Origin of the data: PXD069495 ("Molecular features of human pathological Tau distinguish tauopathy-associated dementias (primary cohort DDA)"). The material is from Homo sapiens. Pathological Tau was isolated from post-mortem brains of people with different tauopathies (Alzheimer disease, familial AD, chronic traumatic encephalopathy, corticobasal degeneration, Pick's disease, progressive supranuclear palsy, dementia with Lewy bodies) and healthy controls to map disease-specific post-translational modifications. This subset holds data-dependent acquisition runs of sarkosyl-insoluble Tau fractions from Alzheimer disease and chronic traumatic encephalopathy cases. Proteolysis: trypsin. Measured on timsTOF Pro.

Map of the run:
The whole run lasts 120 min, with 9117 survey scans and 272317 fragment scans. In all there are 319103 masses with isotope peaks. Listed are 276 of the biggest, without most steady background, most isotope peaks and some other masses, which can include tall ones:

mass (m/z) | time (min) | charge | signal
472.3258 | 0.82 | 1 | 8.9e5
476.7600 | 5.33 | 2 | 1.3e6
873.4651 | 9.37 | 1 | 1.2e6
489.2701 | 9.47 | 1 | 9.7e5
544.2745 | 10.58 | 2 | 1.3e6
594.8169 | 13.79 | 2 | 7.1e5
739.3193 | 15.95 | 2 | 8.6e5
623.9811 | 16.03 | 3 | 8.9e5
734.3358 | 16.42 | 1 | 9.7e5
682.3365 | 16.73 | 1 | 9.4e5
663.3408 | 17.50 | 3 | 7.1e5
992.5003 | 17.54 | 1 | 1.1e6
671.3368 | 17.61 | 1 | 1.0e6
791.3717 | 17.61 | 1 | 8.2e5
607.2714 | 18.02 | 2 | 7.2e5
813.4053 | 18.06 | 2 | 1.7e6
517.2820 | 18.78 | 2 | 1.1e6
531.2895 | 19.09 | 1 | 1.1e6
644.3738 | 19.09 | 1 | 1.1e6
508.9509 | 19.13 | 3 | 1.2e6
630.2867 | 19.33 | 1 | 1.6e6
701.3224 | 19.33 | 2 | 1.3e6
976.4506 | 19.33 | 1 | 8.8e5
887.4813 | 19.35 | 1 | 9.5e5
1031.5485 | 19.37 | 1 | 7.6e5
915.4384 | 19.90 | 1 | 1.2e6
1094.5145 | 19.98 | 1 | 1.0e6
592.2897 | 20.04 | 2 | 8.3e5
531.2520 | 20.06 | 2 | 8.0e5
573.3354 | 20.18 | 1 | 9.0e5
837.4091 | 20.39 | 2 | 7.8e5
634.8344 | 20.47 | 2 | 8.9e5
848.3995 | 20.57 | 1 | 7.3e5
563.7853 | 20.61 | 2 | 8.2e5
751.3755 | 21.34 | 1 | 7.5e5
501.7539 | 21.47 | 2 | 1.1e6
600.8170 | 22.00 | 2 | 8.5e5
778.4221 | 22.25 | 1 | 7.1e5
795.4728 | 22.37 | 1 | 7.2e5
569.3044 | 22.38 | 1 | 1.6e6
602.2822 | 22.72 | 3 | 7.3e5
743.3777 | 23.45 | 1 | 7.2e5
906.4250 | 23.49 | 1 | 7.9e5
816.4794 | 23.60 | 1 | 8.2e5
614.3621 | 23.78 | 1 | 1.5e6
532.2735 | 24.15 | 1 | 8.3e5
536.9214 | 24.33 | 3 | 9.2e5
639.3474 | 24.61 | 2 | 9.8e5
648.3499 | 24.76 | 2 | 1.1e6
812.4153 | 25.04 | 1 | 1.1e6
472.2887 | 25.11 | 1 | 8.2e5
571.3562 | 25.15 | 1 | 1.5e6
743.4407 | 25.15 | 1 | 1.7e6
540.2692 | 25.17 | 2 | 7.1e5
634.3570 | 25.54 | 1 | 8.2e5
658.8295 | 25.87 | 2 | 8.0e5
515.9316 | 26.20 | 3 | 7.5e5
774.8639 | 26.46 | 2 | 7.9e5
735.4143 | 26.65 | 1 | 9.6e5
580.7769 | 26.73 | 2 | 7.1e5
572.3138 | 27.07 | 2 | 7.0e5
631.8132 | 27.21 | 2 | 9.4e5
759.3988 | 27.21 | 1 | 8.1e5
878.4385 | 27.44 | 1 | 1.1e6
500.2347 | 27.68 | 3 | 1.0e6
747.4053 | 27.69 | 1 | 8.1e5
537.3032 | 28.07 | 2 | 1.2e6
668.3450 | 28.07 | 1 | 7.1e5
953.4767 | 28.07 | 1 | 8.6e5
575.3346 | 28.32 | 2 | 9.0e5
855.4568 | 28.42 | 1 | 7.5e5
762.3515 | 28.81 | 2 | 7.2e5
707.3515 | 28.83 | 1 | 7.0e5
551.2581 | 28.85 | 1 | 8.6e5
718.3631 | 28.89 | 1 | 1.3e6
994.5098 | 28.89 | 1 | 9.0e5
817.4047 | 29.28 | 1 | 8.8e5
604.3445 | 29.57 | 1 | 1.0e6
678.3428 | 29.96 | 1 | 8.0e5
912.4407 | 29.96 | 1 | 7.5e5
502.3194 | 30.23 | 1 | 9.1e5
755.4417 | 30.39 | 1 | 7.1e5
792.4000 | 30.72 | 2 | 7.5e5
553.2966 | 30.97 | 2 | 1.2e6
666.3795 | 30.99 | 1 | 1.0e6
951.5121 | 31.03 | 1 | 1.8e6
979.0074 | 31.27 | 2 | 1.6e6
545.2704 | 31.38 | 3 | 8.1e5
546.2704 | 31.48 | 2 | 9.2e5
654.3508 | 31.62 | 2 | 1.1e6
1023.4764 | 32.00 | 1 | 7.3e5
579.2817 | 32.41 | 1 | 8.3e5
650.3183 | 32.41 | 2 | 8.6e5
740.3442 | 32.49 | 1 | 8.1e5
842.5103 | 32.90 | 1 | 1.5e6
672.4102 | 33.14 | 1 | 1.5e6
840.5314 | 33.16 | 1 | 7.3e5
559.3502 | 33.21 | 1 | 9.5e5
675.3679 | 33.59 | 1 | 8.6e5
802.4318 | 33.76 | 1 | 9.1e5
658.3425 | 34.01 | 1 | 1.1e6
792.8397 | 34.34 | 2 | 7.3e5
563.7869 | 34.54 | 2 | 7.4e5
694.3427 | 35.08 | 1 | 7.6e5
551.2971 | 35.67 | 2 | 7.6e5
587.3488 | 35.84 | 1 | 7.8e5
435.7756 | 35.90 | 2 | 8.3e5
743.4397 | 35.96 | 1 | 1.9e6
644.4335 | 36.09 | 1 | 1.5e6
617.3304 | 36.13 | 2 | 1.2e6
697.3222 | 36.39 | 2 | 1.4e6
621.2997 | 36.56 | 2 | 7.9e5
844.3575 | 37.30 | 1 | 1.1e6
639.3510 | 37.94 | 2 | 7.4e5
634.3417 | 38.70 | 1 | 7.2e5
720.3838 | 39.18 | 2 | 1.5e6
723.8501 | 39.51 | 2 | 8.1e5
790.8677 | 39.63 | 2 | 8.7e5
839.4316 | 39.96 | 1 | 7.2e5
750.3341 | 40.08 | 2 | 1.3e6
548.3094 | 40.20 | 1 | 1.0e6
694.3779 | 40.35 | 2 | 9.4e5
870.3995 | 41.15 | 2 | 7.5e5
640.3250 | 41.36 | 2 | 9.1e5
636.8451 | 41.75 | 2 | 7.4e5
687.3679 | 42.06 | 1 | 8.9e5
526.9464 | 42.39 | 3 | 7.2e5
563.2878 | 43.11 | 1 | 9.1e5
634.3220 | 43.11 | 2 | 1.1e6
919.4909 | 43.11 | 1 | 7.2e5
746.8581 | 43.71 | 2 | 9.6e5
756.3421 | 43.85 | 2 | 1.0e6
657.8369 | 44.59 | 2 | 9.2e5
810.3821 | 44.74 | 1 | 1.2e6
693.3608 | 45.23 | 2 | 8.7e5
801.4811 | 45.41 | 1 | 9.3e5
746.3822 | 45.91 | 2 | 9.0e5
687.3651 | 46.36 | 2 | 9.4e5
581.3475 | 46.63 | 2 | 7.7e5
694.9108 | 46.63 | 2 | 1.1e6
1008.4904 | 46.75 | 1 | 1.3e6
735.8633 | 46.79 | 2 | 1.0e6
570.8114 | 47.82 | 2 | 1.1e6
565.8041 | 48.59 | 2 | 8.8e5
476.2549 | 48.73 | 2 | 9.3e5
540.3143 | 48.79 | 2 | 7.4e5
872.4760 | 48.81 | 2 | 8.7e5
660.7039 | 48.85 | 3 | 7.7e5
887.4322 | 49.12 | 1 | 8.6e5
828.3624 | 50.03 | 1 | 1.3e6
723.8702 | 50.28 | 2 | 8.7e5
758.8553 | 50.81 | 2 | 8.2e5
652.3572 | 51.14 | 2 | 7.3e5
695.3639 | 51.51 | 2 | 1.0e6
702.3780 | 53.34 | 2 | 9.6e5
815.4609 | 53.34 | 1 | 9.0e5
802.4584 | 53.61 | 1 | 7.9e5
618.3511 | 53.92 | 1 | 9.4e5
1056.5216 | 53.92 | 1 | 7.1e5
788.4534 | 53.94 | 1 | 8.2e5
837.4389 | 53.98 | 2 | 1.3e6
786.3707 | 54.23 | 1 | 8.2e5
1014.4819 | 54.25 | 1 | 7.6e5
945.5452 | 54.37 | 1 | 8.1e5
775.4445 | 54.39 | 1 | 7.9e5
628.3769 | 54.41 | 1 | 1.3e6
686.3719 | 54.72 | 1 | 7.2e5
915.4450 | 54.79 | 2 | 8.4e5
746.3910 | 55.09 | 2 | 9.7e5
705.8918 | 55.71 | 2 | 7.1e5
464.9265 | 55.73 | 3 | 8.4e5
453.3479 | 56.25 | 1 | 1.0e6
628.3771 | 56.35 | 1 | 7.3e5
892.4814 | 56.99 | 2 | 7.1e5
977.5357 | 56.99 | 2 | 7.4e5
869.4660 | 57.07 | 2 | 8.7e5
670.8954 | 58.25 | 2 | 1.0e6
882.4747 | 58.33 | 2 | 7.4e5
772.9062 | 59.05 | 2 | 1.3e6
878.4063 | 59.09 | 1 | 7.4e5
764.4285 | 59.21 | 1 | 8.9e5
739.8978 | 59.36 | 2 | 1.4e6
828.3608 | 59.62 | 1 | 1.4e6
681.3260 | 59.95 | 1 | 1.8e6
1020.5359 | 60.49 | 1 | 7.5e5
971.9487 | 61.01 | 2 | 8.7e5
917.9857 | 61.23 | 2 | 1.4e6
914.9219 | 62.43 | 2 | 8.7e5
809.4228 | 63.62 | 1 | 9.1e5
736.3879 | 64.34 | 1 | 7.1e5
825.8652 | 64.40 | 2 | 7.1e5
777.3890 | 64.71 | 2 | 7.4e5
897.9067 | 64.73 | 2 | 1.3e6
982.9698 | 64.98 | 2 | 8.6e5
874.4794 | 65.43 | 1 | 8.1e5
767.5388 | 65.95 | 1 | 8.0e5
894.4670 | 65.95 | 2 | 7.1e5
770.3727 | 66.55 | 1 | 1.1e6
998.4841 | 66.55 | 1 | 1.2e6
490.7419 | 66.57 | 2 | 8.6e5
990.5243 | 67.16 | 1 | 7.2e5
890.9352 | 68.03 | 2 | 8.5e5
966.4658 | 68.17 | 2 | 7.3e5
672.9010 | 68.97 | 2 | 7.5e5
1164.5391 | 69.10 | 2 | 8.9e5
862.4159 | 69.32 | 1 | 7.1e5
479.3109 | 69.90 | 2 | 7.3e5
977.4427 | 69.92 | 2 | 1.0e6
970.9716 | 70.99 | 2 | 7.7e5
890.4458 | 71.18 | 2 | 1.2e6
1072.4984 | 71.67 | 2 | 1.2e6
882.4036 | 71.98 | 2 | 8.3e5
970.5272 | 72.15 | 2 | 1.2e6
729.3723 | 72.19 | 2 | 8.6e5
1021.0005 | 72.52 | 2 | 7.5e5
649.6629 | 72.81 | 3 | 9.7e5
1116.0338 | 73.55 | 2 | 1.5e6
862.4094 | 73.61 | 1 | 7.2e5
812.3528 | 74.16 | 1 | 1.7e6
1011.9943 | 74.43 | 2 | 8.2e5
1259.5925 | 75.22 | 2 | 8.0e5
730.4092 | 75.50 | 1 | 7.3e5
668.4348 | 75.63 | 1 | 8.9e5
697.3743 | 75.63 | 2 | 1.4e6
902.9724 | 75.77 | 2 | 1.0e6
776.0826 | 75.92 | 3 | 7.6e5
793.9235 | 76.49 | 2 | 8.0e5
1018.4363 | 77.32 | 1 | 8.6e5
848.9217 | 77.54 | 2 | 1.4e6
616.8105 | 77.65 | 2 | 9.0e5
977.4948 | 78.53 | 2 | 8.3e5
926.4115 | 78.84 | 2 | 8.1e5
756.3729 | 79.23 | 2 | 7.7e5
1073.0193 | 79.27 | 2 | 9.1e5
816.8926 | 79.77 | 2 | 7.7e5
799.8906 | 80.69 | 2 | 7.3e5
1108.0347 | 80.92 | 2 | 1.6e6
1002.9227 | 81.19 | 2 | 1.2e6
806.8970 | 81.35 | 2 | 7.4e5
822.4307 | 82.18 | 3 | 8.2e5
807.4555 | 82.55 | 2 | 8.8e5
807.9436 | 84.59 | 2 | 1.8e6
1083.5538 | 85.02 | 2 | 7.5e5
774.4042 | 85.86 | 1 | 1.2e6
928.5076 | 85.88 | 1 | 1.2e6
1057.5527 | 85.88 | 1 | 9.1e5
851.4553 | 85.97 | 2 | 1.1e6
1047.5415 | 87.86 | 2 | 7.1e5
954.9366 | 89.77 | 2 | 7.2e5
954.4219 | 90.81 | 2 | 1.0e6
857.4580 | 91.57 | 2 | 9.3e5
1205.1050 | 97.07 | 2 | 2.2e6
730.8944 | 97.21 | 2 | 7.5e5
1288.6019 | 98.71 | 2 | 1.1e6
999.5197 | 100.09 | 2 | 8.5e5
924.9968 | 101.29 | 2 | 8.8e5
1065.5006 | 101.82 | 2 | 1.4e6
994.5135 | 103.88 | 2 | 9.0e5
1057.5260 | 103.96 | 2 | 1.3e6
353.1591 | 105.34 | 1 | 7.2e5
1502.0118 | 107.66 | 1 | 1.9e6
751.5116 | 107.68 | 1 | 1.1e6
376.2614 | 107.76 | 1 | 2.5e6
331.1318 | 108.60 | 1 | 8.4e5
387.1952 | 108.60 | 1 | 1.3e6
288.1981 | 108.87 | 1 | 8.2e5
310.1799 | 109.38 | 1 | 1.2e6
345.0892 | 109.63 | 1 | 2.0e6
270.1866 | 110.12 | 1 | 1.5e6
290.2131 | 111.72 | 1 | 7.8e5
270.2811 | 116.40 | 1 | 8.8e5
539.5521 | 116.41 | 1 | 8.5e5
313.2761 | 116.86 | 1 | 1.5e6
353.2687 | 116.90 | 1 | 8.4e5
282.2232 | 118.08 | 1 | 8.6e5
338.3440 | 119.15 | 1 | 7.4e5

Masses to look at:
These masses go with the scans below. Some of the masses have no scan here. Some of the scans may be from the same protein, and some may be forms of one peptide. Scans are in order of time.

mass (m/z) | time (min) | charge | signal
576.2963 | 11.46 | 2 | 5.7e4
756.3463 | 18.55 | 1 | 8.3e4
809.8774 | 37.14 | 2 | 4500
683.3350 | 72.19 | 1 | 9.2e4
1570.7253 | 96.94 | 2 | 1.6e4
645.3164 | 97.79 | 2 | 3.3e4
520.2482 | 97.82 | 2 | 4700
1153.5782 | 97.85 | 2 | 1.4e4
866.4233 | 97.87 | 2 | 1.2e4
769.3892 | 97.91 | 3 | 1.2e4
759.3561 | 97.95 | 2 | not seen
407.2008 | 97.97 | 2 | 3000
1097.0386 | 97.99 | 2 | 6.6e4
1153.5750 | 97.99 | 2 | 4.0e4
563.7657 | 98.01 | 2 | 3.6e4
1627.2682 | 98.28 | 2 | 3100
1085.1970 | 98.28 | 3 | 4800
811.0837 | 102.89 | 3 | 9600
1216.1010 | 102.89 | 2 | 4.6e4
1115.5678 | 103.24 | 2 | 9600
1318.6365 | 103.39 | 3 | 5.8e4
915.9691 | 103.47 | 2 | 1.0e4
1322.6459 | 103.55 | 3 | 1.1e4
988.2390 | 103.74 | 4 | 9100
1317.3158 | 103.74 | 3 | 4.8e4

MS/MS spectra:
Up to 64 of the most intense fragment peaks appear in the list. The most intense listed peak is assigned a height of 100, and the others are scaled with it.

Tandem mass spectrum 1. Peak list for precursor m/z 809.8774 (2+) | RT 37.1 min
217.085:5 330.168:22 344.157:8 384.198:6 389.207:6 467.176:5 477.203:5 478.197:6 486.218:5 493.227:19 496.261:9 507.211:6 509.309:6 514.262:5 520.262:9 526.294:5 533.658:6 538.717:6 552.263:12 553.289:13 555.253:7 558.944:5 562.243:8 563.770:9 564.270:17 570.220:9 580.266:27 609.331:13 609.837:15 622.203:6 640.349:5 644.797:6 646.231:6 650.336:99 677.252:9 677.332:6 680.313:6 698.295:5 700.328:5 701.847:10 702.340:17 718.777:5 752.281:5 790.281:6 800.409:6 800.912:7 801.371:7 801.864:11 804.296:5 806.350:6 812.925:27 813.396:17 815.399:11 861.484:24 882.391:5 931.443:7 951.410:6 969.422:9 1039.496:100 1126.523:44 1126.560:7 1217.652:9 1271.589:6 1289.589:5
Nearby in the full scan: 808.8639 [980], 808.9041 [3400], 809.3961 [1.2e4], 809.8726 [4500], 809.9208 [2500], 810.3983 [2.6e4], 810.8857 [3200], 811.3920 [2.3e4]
Assignments:
217.085: b2+
330.168: b3+
493.227: b4+
496.261: y4+
552.263: a5+
553.289: y5+
555.253: y10-NH3++
562.243: b5-H2O+
563.770: y10++
580.266: b5+
650.336: y6+
701.847: y12++
801.371: prec-NH3++
806.350: b7+
813.396: y7+
951.410: b8-H2O+
969.422: b8+
1039.496: y9+
1126.523: y10+
1271.589: y11-H2O+
1289.589: y11+
Candidates:
1. TDLYSPEYPGPSHR (prob. 99%)
From: Septin-7 (SEPTIN7, Q16181)

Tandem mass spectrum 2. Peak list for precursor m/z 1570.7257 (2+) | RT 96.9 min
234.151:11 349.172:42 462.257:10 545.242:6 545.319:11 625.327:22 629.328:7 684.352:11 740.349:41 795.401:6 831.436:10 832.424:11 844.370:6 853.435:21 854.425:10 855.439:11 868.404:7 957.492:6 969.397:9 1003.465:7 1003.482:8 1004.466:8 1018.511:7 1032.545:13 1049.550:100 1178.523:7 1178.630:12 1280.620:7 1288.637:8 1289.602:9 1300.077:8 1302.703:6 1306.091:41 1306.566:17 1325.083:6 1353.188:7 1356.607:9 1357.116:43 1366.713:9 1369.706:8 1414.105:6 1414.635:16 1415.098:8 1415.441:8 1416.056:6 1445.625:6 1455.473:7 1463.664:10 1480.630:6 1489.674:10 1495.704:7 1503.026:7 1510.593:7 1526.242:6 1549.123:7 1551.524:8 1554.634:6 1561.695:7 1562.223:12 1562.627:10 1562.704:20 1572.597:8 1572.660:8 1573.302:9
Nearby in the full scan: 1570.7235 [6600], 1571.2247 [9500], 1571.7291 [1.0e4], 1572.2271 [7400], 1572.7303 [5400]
Assignments:
349.172: y3+
462.257: y4+
625.327: y5+
684.352: b7+
740.349: y6+
831.436: b8+
853.435: y7+
1003.465: b10+
1004.466: b10+ iso1
1032.545: y9-NH3+
1049.550: y9+
1306.091: y23++
1356.607: y24++
1414.105: y25++
1463.664: y26++
1489.674: b15+
1561.695: prec-H2O++
1562.223: prec-NH3++
Candidates:
1. TIVDTPGFGDAVDNSNC[Propionamide]WQPVIDYIDSK (prob. 99%)
From: Septin-7 (SEPTIN7, Q16181)

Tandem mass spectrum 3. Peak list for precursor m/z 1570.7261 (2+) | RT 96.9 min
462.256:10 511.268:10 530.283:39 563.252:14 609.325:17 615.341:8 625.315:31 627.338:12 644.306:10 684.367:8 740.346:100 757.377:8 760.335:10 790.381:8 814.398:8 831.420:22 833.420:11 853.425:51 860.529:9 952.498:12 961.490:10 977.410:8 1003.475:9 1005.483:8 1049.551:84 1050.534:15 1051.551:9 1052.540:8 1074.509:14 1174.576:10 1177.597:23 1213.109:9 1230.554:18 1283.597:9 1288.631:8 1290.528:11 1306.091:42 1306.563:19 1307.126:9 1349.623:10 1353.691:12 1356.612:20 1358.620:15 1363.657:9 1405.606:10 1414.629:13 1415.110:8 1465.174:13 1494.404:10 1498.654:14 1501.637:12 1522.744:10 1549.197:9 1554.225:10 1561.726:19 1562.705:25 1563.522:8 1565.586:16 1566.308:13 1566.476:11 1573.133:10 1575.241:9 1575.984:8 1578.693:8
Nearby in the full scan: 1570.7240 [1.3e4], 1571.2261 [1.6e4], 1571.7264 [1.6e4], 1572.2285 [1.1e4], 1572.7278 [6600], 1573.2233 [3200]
The same precursor as scan 2 and at about the same time. Shared peaks include scan 2's b10+, y4+, y5+, y6+, y7+, y9+, y23++ and y24++.
Assignments:
462.256: y4+
511.268: int. WQPV
530.283: b5+
609.325: b6-H2O+
625.315: y5+
627.338: b6+
684.367: b7+
740.346: y6+
831.420: b8+
853.425: y7+
952.498: y8+
1003.475: b10+
1049.551: y9+
1074.509: b11+
1177.597: y10+
1306.091: y23++
1356.612: y24++
1405.606: y25-NH3++
1561.726: prec-H2O++
Candidates:
1. TIVDTPGFGDAVDNSNC[Propionamide]WQPVIDYIDSK (prob. 99%)
From: Septin-7 (SEPTIN7, Q16181)

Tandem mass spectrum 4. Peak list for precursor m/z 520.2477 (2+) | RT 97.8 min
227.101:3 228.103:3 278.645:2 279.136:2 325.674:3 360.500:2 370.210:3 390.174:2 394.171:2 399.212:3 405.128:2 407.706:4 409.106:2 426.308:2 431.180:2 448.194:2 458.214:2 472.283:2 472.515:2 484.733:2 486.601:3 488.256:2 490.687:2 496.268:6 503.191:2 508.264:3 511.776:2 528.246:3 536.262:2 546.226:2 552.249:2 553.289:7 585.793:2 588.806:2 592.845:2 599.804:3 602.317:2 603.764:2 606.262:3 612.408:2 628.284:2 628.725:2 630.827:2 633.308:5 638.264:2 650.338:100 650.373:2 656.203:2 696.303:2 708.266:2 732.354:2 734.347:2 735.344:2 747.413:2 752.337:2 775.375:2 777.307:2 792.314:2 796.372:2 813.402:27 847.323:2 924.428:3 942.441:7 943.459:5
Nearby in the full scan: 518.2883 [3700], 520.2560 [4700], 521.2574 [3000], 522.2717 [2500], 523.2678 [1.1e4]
Relative to scan 1, this peptide measures about 579.26 Da lighter. Recurring here: scan 1's y4+, y5+, y6+ and y7+.
Assignments:
227.101: b2+
325.674: y6++
399.212: y3+
496.268: y4+
536.262: y5-NH3+
553.289: y5+
633.308: y6-NH3+
650.338: y6+
796.372: y7-NH3+
813.402: y7+
924.428: y8-H2O+
942.441: y8+
Candidates:
1. PEYPGPSHR (prob. 90%)
From: Septin-7 (SEPTIN7, Q16181)

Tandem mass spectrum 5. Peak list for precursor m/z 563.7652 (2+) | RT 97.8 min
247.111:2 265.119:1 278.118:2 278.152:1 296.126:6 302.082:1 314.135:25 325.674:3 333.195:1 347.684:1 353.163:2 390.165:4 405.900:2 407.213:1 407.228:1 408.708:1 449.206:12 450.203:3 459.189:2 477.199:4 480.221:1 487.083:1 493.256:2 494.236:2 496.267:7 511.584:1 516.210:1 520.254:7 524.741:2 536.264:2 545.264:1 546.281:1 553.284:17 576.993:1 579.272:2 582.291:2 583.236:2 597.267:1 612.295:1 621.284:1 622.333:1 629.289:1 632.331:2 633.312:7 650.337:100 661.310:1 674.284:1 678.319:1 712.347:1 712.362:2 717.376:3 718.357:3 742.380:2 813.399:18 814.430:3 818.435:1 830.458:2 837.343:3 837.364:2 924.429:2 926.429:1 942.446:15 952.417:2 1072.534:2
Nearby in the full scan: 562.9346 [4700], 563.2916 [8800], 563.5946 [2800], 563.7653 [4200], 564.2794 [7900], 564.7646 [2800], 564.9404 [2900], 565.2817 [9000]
Against scan 4, this peptide measures about 87.04 Da heavier. Shared peaks include that scan's y4+, y5+, y6+, y6++, y7+ and y8+. Shifted by that mass: that scan's b2+ to 314.135 (b3+ here).
Assignments:
296.126: b3-H2O+
314.135: b3+
325.674: y6++
390.165: int. PEY
449.206: a4+
459.189: b4-H2O+
477.199: b4+
496.267: y4+
520.254: y9++
536.264: y5-NH3+
553.284: y5+
632.331: y6-H2O+
633.312: y6-NH3+
650.337: y6+
813.399: y7+
924.429: y8-H2O+
942.446: y8+
952.417: b9+
Candidates:
1. SPEYPGPSHR (prob. 99%)
From: Septin-7 (SEPTIN7, Q16181)

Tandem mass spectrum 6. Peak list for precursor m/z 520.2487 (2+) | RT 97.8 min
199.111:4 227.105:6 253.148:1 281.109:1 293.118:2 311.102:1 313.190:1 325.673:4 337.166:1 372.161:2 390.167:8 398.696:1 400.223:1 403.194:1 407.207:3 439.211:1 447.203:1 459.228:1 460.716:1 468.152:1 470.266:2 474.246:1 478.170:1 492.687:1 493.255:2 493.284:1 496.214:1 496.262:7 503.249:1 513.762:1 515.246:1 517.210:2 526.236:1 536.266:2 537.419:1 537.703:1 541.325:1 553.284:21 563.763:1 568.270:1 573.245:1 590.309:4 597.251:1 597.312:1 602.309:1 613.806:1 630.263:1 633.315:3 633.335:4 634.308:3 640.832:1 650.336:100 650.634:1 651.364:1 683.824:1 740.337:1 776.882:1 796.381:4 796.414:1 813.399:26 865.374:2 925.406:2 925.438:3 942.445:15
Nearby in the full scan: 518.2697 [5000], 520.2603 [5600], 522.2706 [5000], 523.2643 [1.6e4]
The same precursor as scan 4 and at about the same time. The peaks in common include scan 4's b2+, y4+, y5+, y6+, y6++, y7+ and y8+.
Assignments:
199.111: a2+
227.105: b2+
325.673: y6++
372.161: b3-H2O+
390.167: b3+
398.696: y7-NH3++
407.207: y7++
496.262: y4+
526.236: b5-H2O+
536.266: y5-NH3+
553.284: y5+
633.315: y6-NH3+
650.336: y6+
796.381: y7-NH3+
813.399: y7+
865.374: b8+
925.406: y8-NH3+
942.445: y8+
Candidates:
1. PEYPGPSHR (prob. 99%)
From: Septin-7 (SEPTIN7, Q16181)

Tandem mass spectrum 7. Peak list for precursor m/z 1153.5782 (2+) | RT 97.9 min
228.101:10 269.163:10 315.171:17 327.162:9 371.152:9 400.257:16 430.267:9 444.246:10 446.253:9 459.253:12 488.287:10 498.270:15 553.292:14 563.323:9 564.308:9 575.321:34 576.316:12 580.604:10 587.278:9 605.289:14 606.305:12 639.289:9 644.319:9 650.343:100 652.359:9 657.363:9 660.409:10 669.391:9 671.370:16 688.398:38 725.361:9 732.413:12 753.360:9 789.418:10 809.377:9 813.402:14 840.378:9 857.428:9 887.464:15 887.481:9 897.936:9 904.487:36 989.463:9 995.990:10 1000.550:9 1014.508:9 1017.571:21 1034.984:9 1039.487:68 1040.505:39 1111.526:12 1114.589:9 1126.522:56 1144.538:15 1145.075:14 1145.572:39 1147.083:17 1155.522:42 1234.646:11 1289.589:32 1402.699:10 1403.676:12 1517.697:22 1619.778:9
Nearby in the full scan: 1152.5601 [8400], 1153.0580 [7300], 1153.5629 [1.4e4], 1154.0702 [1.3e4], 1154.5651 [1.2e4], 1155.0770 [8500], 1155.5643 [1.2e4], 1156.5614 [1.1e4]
Relative to scan 1, the neutral mass is about 687.40 Da heavier. Recurring here: that scan's y5+, y6+, y7+, y9+, y10+ and y11+. Shifted by that mass: that scan's b2+ to 904.487 (b8+ here), b3+ to 1017.571 (b9+ here).
Assignments:
315.171: b3+
553.292: y5+
575.321: b5+
650.343: y6+
660.409: a6+
671.370: b6-NH3+
688.398: b6+
813.402: y7+
857.428: y15-H2O++
887.464: b8-NH3+
904.487: b8+
1000.550: b9-NH3+
1017.571: b9+
1039.487: y9+
1126.522: y10+
1145.075: prec-NH3++
1289.589: y11+
1402.699: y12+
1517.697: y13+
Candidates:
1. INSLFLTDLYSPEYPGPSHR (prob. 99%)
From: Septin-7 (SEPTIN7, Q16181)

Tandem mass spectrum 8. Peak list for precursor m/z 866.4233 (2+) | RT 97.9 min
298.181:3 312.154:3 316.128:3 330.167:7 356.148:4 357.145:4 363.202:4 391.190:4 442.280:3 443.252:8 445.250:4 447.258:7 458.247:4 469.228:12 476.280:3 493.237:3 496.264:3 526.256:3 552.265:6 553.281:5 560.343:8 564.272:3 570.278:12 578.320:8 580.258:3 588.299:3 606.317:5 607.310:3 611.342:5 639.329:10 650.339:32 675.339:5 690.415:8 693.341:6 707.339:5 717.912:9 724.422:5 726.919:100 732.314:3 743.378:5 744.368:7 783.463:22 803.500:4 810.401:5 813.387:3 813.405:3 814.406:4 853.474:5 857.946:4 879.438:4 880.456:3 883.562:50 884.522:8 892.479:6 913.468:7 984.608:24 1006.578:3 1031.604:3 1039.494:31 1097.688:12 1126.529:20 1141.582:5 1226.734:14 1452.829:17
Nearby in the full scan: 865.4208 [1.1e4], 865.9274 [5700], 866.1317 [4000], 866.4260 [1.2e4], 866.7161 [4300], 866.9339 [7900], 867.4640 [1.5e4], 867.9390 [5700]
Relative to scan 1, the neutral mass is about 113.09 Da heavier. Shared peaks include that scan's y4+, y5+, y6+, y7+, y9+ and y10+. Shifted by that mass: scan 1's b3+ to 443.252 (b4+ here), b4+ to 606.317 (b5+ here), b5+ to 693.341 (b6+ here).
Assignments:
312.154: b3-H2O+
330.167: b3+
443.252: b4+
496.264: y4+
553.281: y5+
578.320: a5+
588.299: b5-H2O+
606.317: b5+
650.339: y6+
675.339: b6-H2O+
693.341: b6+
813.405: y7+
1039.494: y9+
1126.529: y10+
Candidates:
1. LTDLYSPEYPGPSHR (prob. 99%)
From: Septin-7 (SEPTIN7, Q16181)

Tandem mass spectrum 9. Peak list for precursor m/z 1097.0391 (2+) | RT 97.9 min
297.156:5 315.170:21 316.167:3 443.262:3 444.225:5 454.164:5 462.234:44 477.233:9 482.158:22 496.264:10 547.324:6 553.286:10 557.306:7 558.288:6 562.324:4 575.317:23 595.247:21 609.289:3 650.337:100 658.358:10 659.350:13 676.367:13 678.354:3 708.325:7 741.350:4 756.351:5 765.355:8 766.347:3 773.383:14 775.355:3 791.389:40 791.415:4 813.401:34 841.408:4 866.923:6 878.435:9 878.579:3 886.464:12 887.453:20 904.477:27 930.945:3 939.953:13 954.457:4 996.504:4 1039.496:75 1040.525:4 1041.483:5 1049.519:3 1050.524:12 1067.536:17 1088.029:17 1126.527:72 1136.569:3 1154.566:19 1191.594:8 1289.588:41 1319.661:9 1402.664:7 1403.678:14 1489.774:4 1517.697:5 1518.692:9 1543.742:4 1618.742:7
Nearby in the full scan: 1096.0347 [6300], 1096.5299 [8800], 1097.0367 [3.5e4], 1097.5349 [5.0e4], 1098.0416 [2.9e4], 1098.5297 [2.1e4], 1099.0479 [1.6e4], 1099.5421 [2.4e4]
Relative to scan 7, the neutral mass is about 113.08 Da lighter. Shared peaks include that scan's y5+, y6+, y7+, y9+, y10+, y11+ and y13+. Moved by the same mass: that scan's b5+ to 462.234 (b4+ here), b6+ to 575.317 (b5+ here), b9+ to 904.477 (b8+ here).
Assignments:
297.156: b3-H2O+
315.170: b3+
444.225: b4-H2O+
462.234: b4+
477.233: int. FLTD
496.264: y4+
547.324: a5+
553.286: y5+
557.306: b5-H2O+
558.288: b5-NH3+
575.317: b5+
650.337: y6+
658.358: b6-H2O+
676.367: b6+
773.383: b7-H2O+
791.389: b7+
813.401: y7+
886.464: b8-H2O+
887.453: b8-NH3+
904.477: b8+
930.945: y16-H2O++
939.953: y16++
996.504: y17++
1039.496: y9+
1049.519: b9-H2O+
1050.524: b9-NH3+
1067.536: b9+
1088.029: prec-H2O++
1126.527: y10+
1136.569: b10-H2O+
1154.566: b10+
1289.588: y11+
1402.664: y12+
1517.697: y13+
1518.692: y13+ iso1
1543.742: b13+
1618.742: y14+
Candidates:
1. NSLFLTDLYSPEYPGPSHR (prob. 99%)
From: Septin-7 (SEPTIN7, Q16181)

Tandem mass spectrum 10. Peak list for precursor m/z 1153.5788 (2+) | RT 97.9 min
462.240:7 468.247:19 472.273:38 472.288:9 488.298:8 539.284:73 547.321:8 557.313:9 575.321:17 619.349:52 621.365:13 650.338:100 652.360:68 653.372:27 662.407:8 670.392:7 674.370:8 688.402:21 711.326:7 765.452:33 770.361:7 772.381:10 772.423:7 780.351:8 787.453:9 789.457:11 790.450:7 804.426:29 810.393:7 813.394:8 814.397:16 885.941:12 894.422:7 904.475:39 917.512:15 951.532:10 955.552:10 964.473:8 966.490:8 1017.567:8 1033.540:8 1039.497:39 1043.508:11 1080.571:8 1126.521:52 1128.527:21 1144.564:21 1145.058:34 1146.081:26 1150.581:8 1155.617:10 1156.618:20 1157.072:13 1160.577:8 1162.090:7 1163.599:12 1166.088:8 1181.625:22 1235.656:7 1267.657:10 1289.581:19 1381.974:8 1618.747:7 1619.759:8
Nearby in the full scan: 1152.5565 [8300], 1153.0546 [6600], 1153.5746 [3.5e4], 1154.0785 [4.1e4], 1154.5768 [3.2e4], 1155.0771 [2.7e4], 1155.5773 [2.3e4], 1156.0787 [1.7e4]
The same precursor as scan 7 and at about the same time. Shared peaks include scan 7's b6+, b8+, b9+, y6+, y7+, y9+, y10+ and y11+.
Assignments:
547.321: a5+
557.313: b5-H2O+
575.321: b5+
650.338: y6+
670.392: b6-H2O+
688.402: b6+
772.423: b7-NH3+
789.457: b7+
813.394: y7+
904.475: b8+
1017.567: b9+
1039.497: y9+
1126.521: y10+
1144.564: prec-H2O++
1145.058: prec-NH3++
1163.599: b10-NH3+
1267.657: b11+
1289.581: y11+
1618.747: y14+
1619.759: y14+ iso1
Candidates:
1. INSLFLTDLYSPEYPGPSHR (prob. 90%)
From: Septin-7 (SEPTIN7, Q16181)

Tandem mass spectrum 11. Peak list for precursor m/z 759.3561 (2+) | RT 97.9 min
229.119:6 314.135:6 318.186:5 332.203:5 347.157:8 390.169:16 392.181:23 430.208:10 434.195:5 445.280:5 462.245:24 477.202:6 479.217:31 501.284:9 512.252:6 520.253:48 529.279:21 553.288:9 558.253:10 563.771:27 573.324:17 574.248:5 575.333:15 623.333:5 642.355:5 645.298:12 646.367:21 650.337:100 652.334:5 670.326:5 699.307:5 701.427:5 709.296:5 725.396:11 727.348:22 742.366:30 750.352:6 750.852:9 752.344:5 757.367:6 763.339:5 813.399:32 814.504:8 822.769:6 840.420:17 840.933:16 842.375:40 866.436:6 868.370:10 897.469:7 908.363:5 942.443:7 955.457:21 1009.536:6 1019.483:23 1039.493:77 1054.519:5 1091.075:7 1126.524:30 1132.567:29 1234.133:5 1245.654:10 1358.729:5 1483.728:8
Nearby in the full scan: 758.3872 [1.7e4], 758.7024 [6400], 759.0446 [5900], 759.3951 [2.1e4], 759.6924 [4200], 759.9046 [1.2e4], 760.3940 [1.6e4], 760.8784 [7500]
Against scan 1, this peptide measures about 101.04 Da lighter. Shared peaks include that scan's y5+, y6+, y7+, y9+, y10+ and y10++. Shifted by that mass: scan 1's b3+ to 229.119 (b2+ here), b4+ to 392.181 (b3+ here), b5+ to 479.217 (b4+ here), b8+ to 868.370 (b7+ here).
Assignments:
229.119: b2+
314.135: int. SPE
390.169: int. PEY
392.181: b3+
479.217: b4+
520.253: y9++
553.288: y5+
558.253: b5-H2O+
563.771: y10++
645.298: y11++
650.337: y6+
750.352: prec-H2O++
750.852: prec-NH3++
813.399: y7+
868.370: b7+
942.443: y8+
1039.493: y9+
1126.524: y10+
Candidates:
1. DLYSPEYPGPSHR (prob. 99%)
From: Septin-7 (SEPTIN7, Q16181)

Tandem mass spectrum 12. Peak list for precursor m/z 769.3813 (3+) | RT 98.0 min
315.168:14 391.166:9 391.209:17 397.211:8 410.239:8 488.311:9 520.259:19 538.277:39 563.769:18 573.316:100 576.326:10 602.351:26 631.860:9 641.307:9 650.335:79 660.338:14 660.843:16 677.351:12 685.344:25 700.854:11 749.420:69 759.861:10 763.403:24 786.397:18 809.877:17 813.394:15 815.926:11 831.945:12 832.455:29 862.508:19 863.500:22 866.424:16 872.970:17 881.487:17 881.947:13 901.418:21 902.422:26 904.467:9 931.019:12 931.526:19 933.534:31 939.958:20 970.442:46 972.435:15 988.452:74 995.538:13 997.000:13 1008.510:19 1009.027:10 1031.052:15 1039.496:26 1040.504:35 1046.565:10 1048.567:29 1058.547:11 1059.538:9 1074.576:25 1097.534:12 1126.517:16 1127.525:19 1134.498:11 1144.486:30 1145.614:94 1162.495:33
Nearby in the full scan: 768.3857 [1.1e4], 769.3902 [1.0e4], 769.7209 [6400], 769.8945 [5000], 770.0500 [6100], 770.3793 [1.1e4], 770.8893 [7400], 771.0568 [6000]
The same neutral mass as scan 7, in a different charge state and at about the same time. Shared peaks include scan 7's b3+, b8+, y6+, y7+, y9+ and y10+.
Assignments:
315.168: b3+
410.239: b4-H2O+
520.259: y9++
563.769: y10++
650.335: y6+
809.877: y14++
813.394: y7+
866.424: y15++
904.467: b8+
939.958: y16++
1039.496: y9+
1126.517: y10+
1127.525: y10+ iso1
Candidates:
1. INSLFLTDLYSPEYPGPSHR (prob. 90%)
From: Septin-7 (SEPTIN7, Q16181)

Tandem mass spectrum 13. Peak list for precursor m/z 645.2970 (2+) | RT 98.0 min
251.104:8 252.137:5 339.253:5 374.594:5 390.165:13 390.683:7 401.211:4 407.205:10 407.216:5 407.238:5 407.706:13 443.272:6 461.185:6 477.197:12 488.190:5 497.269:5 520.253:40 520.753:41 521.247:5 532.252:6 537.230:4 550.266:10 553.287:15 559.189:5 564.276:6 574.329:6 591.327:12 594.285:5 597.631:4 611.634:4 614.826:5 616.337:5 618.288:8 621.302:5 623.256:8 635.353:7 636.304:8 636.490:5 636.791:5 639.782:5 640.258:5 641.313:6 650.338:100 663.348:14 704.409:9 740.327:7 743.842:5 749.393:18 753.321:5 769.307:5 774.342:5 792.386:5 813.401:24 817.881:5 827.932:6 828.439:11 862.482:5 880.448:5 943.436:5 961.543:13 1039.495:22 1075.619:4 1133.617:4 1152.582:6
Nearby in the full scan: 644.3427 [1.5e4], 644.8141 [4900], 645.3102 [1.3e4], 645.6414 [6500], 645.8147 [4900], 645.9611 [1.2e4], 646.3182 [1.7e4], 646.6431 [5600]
Against scan 5, this peptide measures about 163.06 Da heavier. Recurring here: scan 5's y5+, y6+, y7+ and y9++. Shifted by that mass, divided by the ion's charge: scan 5's b3+ to 477.197 (b4+ here), b4+ to 640.258 (b5+ here), y6++ to 407.205 (y7++ here).
Assignments:
251.104: b2+
252.137: int. PGP
390.165: int. PEY
407.205: y7++
477.197: b4+
520.253: y9++
520.753: y9++ iso1
553.287: y5+
636.304: prec-H2O++
636.791: prec-NH3++
640.258: b5+
650.338: y6+
813.401: y7+
1039.495: y9+
Candidates:
1. YSPEYPGPSHR (prob. 55%)
2. none of these (prob. 45%)
From: Septin-7 (SEPTIN7, Q16181), if the peptide is right

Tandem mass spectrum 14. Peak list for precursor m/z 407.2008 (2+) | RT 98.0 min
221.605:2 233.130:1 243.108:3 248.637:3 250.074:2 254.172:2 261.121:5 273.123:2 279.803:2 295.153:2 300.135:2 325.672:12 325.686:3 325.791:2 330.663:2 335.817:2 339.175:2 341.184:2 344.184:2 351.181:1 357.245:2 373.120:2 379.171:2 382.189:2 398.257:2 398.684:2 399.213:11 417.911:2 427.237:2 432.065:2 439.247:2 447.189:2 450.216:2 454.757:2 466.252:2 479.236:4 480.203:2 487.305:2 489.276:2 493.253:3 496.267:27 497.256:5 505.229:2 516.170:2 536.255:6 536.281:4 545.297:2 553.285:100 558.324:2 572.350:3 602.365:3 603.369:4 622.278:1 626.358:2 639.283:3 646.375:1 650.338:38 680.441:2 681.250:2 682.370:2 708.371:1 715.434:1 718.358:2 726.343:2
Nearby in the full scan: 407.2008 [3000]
Against scan 4, this peptide measures about 226.09 Da lighter. Shared peaks include that scan's y3+, y4+, y5+, y6+ and y6++.
Assignments:
233.130: a2+
243.108: b2-H2O+
248.637: y4++
261.121: b2+
295.153: y2-NH3+
300.135: b3-H2O+
325.672: y6++
379.171: int. GPSH
382.189: y3-NH3+
398.684: prec-NH3++
399.213: y3+
479.236: y4-NH3+
496.267: y4+
536.255: y5-NH3+
553.285: y5+
639.283: b6+
650.338: y6+
Candidates:
1. YPGPSHR (prob. 90%)
From: Septin-7 (SEPTIN7, Q16181)

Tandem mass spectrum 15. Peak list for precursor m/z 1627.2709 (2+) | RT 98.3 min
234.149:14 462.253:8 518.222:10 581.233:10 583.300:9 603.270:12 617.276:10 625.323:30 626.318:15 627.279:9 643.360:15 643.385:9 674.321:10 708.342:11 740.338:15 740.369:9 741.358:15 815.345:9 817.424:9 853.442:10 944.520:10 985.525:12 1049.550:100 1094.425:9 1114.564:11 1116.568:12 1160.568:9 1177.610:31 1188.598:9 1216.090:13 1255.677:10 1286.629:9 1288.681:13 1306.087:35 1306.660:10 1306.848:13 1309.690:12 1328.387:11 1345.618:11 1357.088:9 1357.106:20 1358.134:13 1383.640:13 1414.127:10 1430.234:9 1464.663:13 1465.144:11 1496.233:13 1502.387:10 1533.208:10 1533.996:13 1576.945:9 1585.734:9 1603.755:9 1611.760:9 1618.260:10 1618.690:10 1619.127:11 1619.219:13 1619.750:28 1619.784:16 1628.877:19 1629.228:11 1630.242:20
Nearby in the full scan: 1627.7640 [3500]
Relative to scan 3, this peptide measures about 113.09 Da heavier. Recurring here: that scan's y4+, y5+, y6+, y7+, y9+, y10+ and y23++. Shifted by that mass: that scan's b5+ to 643.360 (b6+ here), b8+ to 944.520 (b9+ here), b10+ to 1116.568 (b11+ here).
Assignments:
234.149: y2+
462.253: y4+
625.323: y5+
643.360: b6+
740.338: y6+
853.442: y7+
944.520: b9+
1049.550: y9+
1116.568: b11+
1160.568: y10-NH3+
1177.610: y10+
1306.087: y23++
1414.127: y25++
1585.734: b16-NH3+
1618.260: prec-H2O++
Candidates:
1. LTIVDTPGFGDAVDNSNC[Propionamide]WQPVIDYIDSK (prob. 90%)
From: Septin-7 (SEPTIN7, Q16181)

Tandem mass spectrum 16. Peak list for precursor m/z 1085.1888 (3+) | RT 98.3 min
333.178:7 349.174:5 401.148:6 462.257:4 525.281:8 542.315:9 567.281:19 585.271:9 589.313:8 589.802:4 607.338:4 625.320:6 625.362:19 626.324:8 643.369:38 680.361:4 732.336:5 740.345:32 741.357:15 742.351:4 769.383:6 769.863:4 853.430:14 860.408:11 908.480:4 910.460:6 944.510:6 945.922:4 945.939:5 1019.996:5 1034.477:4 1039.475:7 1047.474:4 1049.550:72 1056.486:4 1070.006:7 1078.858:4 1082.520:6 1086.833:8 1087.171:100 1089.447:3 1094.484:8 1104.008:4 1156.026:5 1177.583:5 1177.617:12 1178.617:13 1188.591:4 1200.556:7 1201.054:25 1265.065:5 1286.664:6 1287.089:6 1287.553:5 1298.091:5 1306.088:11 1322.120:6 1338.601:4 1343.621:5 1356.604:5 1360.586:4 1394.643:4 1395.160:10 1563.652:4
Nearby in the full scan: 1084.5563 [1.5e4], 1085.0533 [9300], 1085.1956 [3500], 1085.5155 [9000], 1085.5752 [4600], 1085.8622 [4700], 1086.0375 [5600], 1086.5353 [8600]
Same neutral mass as scan 15, in a different charge state and at about the same time. The peaks in common include that scan's b9+, y4+, y5+, y6+, y7+, y9+, y10+ and y23++.
Assignments:
349.174: y3+
462.257: y4+
525.281: y9++
542.315: b5+
589.313: y10++
625.320: y5+
625.362: b6-H2O+
643.369: b6+
740.345: y6+
769.383: y12++
853.430: y7+
944.510: b9+
1049.550: y9+
1177.617: y10+
1178.617: y10+ iso1
1286.664: b13+
1306.088: y23++
1356.604: y24++
Candidates:
1. LTIVDTPGFGDAVDNSNC[Propionamide]WQPVIDYIDSK (prob. 90%)
From: Septin-7 (SEPTIN7, Q16181)

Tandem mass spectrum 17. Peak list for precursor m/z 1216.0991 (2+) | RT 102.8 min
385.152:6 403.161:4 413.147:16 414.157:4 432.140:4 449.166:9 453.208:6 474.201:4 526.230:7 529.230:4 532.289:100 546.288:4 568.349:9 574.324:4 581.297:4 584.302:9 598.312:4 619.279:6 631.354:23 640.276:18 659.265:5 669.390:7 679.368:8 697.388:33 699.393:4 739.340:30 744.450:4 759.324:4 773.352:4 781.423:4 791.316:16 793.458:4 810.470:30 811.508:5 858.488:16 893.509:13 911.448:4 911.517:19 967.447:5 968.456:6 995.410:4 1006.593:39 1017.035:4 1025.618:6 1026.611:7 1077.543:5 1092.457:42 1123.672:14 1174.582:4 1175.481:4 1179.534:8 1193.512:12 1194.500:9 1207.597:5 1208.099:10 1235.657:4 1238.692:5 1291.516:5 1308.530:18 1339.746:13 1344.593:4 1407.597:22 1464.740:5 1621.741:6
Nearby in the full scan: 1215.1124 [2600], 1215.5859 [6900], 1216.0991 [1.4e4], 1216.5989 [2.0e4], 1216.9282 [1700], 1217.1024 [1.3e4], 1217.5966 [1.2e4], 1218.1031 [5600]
Assignments:
432.140: y4-NH3+
449.166: y4+
453.208: b5-H2O+
474.201: int. PGFGD
584.302: b6+
669.390: a7+
679.368: b7-H2O+
697.388: b7+
791.316: y8+
810.470: b8+
893.509: b9-H2O+
911.517: b9+
995.410: y10+
1006.593: b10-H2O+
1092.457: y11+
1123.672: b11+
1175.481: y12-H2O+
1193.512: y12+
1207.597: prec-NH3++
1208.099: prec-NH3++ iso1
1238.692: b12+
1291.516: y13-NH3+
1308.530: y13+
1339.746: b13+
1407.597: y14+
1621.741: y16+
Candidates:
1. EGGVQLLLTIVDTPGFGDAVDNSN (prob. 99%)
From: Septin-7 (SEPTIN7, Q16181)

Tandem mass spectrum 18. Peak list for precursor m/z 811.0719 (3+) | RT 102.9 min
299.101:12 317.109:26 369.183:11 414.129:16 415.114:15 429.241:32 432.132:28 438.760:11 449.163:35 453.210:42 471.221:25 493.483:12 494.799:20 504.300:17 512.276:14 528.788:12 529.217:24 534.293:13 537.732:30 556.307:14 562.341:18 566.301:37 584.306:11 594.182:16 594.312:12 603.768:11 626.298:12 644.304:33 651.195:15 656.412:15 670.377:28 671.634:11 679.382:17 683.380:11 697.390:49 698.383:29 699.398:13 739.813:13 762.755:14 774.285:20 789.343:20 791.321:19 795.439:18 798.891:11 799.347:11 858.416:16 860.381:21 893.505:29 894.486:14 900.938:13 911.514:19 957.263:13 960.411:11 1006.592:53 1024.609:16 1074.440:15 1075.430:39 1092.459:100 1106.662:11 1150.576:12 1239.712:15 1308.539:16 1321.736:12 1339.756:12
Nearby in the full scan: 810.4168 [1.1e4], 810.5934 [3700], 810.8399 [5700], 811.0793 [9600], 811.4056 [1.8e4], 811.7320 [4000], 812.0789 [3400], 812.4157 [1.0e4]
Same neutral mass as scan 17, at another charge and at about the same time. Recurring here: scan 17's b6+, b7+, b9+, b13+, y4+, y8+, y11+ and y13+.
Assignments:
317.109: y3-NH3+
432.132: y4-NH3+
449.163: y4+
453.210: b5-H2O+
471.221: b5+
556.307: a6+
566.301: b6-H2O+
584.306: b6+
679.382: b7-H2O+
697.390: b7+
774.285: y8-NH3+
791.321: y8+
893.505: b9-H2O+
894.486: b9-NH3+
911.514: b9+
1006.592: b10-H2O+
1024.609: b10+
1074.440: y11-H2O+
1075.430: y11-NH3+
1092.459: y11+
1106.662: b11-NH3+
1308.539: y13+
1321.736: b13-H2O+
1339.756: b13+
Candidates:
1. EGGVQLLLTIVDTPGFGDAVDNSN (prob. 90%)
From: Septin-7 (SEPTIN7, Q16181)

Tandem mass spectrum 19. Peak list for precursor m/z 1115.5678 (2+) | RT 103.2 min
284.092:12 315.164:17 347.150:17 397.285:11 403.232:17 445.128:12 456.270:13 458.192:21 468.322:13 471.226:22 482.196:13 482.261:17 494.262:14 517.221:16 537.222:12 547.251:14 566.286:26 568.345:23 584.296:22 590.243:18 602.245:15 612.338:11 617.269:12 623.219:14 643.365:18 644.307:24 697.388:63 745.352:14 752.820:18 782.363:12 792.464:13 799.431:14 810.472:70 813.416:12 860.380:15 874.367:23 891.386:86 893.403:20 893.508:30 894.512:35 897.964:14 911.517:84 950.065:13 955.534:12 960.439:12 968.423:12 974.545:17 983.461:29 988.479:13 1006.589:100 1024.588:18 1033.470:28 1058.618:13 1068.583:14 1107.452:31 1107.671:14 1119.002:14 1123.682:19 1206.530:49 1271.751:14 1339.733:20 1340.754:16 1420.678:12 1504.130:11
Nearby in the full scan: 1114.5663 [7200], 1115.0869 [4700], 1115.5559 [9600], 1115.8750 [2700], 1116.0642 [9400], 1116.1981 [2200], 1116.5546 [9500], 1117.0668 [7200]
Compared with scan 17, the neutral mass is about 201.06 Da lighter. Shared peaks include that scan's b6+, b7+, b8+, b9+, b11+ and b13+. Shifted by that mass: that scan's y8+ to 590.243 (y6+ here), y11+ to 891.386 (y9+ here), y13+ to 1107.452 (y11+ here), y14+ to 1206.530 (y12+ here), y16+ to 1420.678 (y14+ here).
Assignments:
347.150: y3+
468.322: int. QLLL
471.226: b5+
566.286: b6-H2O+
584.296: b6+
590.243: y6+
697.388: b7+
792.464: b8-H2O+
810.472: b8+
874.367: y9-NH3+
891.386: y9+
893.508: b9-H2O+
911.517: b9+
1006.589: b10-H2O+
1024.588: b10+
1107.452: y11+
1123.682: b11+
1206.530: y12+
1339.733: b13+
1420.678: y14+
Candidates:
1. EGGVQLLLTIVDTPGFGDAVDN (prob. 90%)
From: Septin-7 (SEPTIN7, Q16181)

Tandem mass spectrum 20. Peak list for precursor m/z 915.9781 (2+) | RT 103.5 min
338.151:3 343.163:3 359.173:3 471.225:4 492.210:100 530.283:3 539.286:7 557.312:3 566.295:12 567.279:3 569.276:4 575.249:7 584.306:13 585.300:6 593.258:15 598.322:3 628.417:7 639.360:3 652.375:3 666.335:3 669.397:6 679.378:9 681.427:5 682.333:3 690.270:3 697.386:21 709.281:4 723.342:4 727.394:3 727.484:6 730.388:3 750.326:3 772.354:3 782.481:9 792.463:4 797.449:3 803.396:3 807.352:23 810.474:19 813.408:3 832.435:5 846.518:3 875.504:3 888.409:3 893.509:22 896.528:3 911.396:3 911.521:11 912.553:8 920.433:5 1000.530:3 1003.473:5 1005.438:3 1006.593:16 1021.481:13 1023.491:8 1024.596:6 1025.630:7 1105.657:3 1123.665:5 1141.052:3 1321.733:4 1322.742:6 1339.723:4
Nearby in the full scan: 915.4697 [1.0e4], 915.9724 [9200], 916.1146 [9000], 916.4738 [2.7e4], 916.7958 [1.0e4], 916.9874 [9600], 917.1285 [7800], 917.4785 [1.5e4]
Compared with scan 19, this peptide measures about 399.18 Da lighter. The peaks in common include scan 19's b5+, b6+, b7+, b8+, b9+, b10+ and b11+. Shifted by that mass: scan 19's y9+ to 492.210 (y5+ here), y12+ to 807.352 (y8+ here), y14+ to 1021.481 (y10+ here).
Assignments:
343.163: b4+
359.173: int. PGFG
471.225: b5+
492.210: y5+
566.295: b6-H2O+
567.279: b6-NH3+
575.249: y6-H2O+
584.306: b6+
593.258: y6+
669.397: a7+
679.378: b7-H2O+
690.270: y7-H2O+
697.386: b7+
782.481: a8+
792.463: b8-H2O+
807.352: y8+
810.474: b8+
893.509: b9-H2O+
911.521: b9+
920.433: y9+
1003.473: y10-H2O+
1006.593: b10-H2O+
1021.481: y10+
1024.596: b10+
1105.657: b11-H2O+
1123.665: b11+
1321.733: b13-H2O+
1322.742: b13-NH3+
Candidates:
1. EGGVQLLLTIVDTPGFGD (prob. 99%)
From: Septin-7 (SEPTIN7, Q16181)

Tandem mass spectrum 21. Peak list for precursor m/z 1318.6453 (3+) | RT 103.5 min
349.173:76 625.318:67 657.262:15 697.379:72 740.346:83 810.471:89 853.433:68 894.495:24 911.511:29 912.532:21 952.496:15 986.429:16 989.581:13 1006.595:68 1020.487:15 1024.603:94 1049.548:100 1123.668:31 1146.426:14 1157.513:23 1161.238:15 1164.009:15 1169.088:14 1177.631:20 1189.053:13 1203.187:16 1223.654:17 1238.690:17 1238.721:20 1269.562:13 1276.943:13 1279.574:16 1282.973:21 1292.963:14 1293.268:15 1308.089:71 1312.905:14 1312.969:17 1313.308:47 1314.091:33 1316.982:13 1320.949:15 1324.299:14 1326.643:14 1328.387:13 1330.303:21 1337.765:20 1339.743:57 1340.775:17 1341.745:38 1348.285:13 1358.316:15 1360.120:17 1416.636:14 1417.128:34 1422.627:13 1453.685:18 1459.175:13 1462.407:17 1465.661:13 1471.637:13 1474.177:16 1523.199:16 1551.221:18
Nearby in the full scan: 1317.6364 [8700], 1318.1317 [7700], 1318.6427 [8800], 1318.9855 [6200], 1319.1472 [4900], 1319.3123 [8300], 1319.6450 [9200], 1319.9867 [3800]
Assignments:
349.173: y3+
625.318: y5+
697.379: b7+
740.346: y6+
810.471: b8+
853.433: y7+
894.495: b9-NH3+
911.511: b9+
952.496: y8+
986.429: y16++
1006.595: b10-H2O+
1024.603: b10+
1049.548: y9+
1123.668: b11+
1157.513: y20++
1238.690: b12+
1308.089: y23++
1312.969: prec-NH3+++
1313.308: prec-NH3+++ iso1
1339.743: b13+
1465.661: y26++
Candidates:
1. EGGVQLLLTIVDTPGFGDAVDNSNC[Propionamide]W[Trp->Kynurenin]QPVIDYIDSK (prob. 35%)
2. none of these (prob. 65%)
From: Septin-7 (SEPTIN7, Q16181), if the peptide is right

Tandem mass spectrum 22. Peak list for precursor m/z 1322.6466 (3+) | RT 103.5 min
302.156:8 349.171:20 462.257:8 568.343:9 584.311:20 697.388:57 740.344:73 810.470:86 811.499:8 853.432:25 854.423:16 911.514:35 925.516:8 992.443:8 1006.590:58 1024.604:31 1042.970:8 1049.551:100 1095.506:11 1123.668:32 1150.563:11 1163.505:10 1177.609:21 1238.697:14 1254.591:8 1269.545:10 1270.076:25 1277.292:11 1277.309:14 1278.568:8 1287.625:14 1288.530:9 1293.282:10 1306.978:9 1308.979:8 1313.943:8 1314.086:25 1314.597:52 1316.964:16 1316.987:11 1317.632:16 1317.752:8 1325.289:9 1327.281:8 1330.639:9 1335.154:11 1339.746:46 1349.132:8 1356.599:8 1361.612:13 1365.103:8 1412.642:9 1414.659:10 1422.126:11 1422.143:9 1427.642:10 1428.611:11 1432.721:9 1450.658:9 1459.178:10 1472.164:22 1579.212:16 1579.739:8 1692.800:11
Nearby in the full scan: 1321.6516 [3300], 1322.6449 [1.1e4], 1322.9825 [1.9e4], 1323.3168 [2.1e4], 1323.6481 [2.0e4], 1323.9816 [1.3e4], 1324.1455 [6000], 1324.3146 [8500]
Assignments:
349.171: y3+
462.257: y4+
697.388: b7+
740.344: y6+
810.470: b8+
853.432: y7+
911.514: b9+
1006.590: b10-H2O+
1024.604: b10+
1049.551: y9+
1123.668: b11+
1177.609: y10+
1238.697: b12+
1314.086: y23++
1314.597: y23++ iso1
1316.964: prec-NH3+++
1339.746: b13+
1422.126: y25++
Candidates:
1. EGGVQLLLTIVDTP[Oxidation]GFGDAVDNSNC[Propionamide]WQPVIDYIDSK (prob. 30%)
2. EGGVQLLLTIVDTPGFGDAVDNSNC[Propionamide]W[Oxidation]QPVIDYIDSK (prob. 5%)
3. none of these (prob. 65%)
The site of the modification is ambiguous.
From: Septin-7 (SEPTIN7, Q16181), if the peptide is right

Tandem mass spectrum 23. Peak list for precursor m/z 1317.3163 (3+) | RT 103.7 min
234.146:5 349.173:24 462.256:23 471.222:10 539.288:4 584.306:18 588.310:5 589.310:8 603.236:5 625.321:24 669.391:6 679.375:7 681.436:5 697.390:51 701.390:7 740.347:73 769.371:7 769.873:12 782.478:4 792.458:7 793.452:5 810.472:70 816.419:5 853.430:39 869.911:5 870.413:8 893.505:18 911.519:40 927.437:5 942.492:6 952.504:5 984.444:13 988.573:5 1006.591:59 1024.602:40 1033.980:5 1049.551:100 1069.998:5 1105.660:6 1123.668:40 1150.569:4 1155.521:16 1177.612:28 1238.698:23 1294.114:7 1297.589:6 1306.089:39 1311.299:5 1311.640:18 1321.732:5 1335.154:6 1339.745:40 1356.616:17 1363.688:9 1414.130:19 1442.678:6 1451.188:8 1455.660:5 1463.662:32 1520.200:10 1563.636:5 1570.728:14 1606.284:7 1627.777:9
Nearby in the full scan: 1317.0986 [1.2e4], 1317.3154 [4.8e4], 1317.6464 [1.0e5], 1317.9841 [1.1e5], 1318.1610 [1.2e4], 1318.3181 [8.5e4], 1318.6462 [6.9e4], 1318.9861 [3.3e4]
Against scan 16, the neutral mass is about 696.38 Da heavier. Shared peaks include that scan's y6+, y7+, y9+, y10+, y10++, y12++, y23++ and y24++. Shifted by that mass: scan 16's b5+ to 1238.698 (b12+ here), b6+ to 1339.745 (b13+ here).
Assignments:
234.146: y2+
349.173: y3+
462.256: y4+
471.222: b5+
584.306: b6+
589.310: y10++
603.236: int. NC[Propionamide]WQ
625.321: y5+
669.391: a7+
679.375: b7-H2O+
697.390: b7+
701.390: int. PVIDYI
740.347: y6+
769.371: y12++
769.873: y12++ iso1
782.478: a8+
792.458: b8-H2O+
793.452: b8-NH3+
810.472: b8+
853.430: y7+
869.911: y14++
870.413: y14++ iso1
893.505: b9-H2O+
911.519: b9+
952.504: y8+
984.444: y16++
1006.591: b10-H2O+
1024.602: b10+
1033.980: y17++
1049.551: y9+
1105.660: b11-H2O+
1123.668: b11+
1155.521: y20++
1177.612: y10+
1238.698: b12+
1297.589: y23-NH3++
1306.089: y23++
1311.299: prec-H2O+++
1311.640: prec-NH3+++
1321.732: b13-H2O+
1339.745: b13+
1356.616: y24++
1363.688: y11+
1414.130: y25++
1463.662: y26++
1520.200: y27++
1570.728: y28++
Candidates:
1. EGGVQLLLTIVDTPGFGDAVDNSNC[Propionamide]WQPVIDYIDSK (prob. 98%)
From: Septin-7 (SEPTIN7, Q16181)

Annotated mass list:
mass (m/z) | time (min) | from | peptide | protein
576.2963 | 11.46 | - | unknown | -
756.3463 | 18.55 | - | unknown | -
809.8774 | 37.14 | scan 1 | TDLYSPEYPGPSHR | SEPTIN7
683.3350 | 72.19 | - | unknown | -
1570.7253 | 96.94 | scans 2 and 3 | TIVDTPGFGDAVDNSNC[Propionamide]WQPVIDYIDSK | SEPTIN7
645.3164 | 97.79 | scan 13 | YSPEYPGPSHR (uncertain) | SEPTIN7, if the peptide is right
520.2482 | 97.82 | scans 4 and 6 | PEYPGPSHR | SEPTIN7
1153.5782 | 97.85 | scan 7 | INSLFLTDLYSPEYPGPSHR | SEPTIN7
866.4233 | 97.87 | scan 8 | LTDLYSPEYPGPSHR | SEPTIN7
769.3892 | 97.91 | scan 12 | INSLFLTDLYSPEYPGPSHR | SEPTIN7
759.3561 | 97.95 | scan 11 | DLYSPEYPGPSHR | SEPTIN7
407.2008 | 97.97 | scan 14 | YPGPSHR | SEPTIN7
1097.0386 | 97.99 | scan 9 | NSLFLTDLYSPEYPGPSHR | SEPTIN7
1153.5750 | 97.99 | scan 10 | INSLFLTDLYSPEYPGPSHR | SEPTIN7
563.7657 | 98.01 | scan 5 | SPEYPGPSHR | SEPTIN7
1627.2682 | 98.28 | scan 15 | LTIVDTPGFGDAVDNSNC[Propionamide]WQPVIDYIDSK | SEPTIN7
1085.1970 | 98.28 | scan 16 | LTIVDTPGFGDAVDNSNC[Propionamide]WQPVIDYIDSK | SEPTIN7
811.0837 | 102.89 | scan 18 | EGGVQLLLTIVDTPGFGDAVDNSN | SEPTIN7
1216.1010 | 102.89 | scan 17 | EGGVQLLLTIVDTPGFGDAVDNSN | SEPTIN7
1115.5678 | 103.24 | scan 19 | EGGVQLLLTIVDTPGFGDAVDN | SEPTIN7
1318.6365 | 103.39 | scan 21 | EGGVQLLLTIVDTPGFGDAVDNSNC[Propionamide]W[Trp->Kynurenin]QPVIDYIDSK (only a guess) | SEPTIN7, if the peptide is right
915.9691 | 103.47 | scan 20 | EGGVQLLLTIVDTPGFGD | SEPTIN7
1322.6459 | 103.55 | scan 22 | EGGVQLLLTIVDTP[Oxidation]GFGDAVDNSNC[Propionamide]WQPVIDYIDSK (only a guess) | SEPTIN7, if the peptide is right
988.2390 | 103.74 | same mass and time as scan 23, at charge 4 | EGGVQLLLTIVDTPGFGDAVDNSNC[Propionamide]WQPVIDYIDSK | SEPTIN7
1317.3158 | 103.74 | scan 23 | EGGVQLLLTIVDTPGFGDAVDNSNC[Propionamide]WQPVIDYIDSK | SEPTIN7

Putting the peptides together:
- Scans 1, 2, 3, 4, 5, 6, 7, 8, 9, 10, 11, 12, 14, 15, 16, 17, 18, 19, 20 and 23: 14 peptides of Septin-7 (SEPTIN7, Q16181). These scans cover residues 67-86 and 102-137 of its 437 residues. Scans 13, 21 and 22 may belong here too.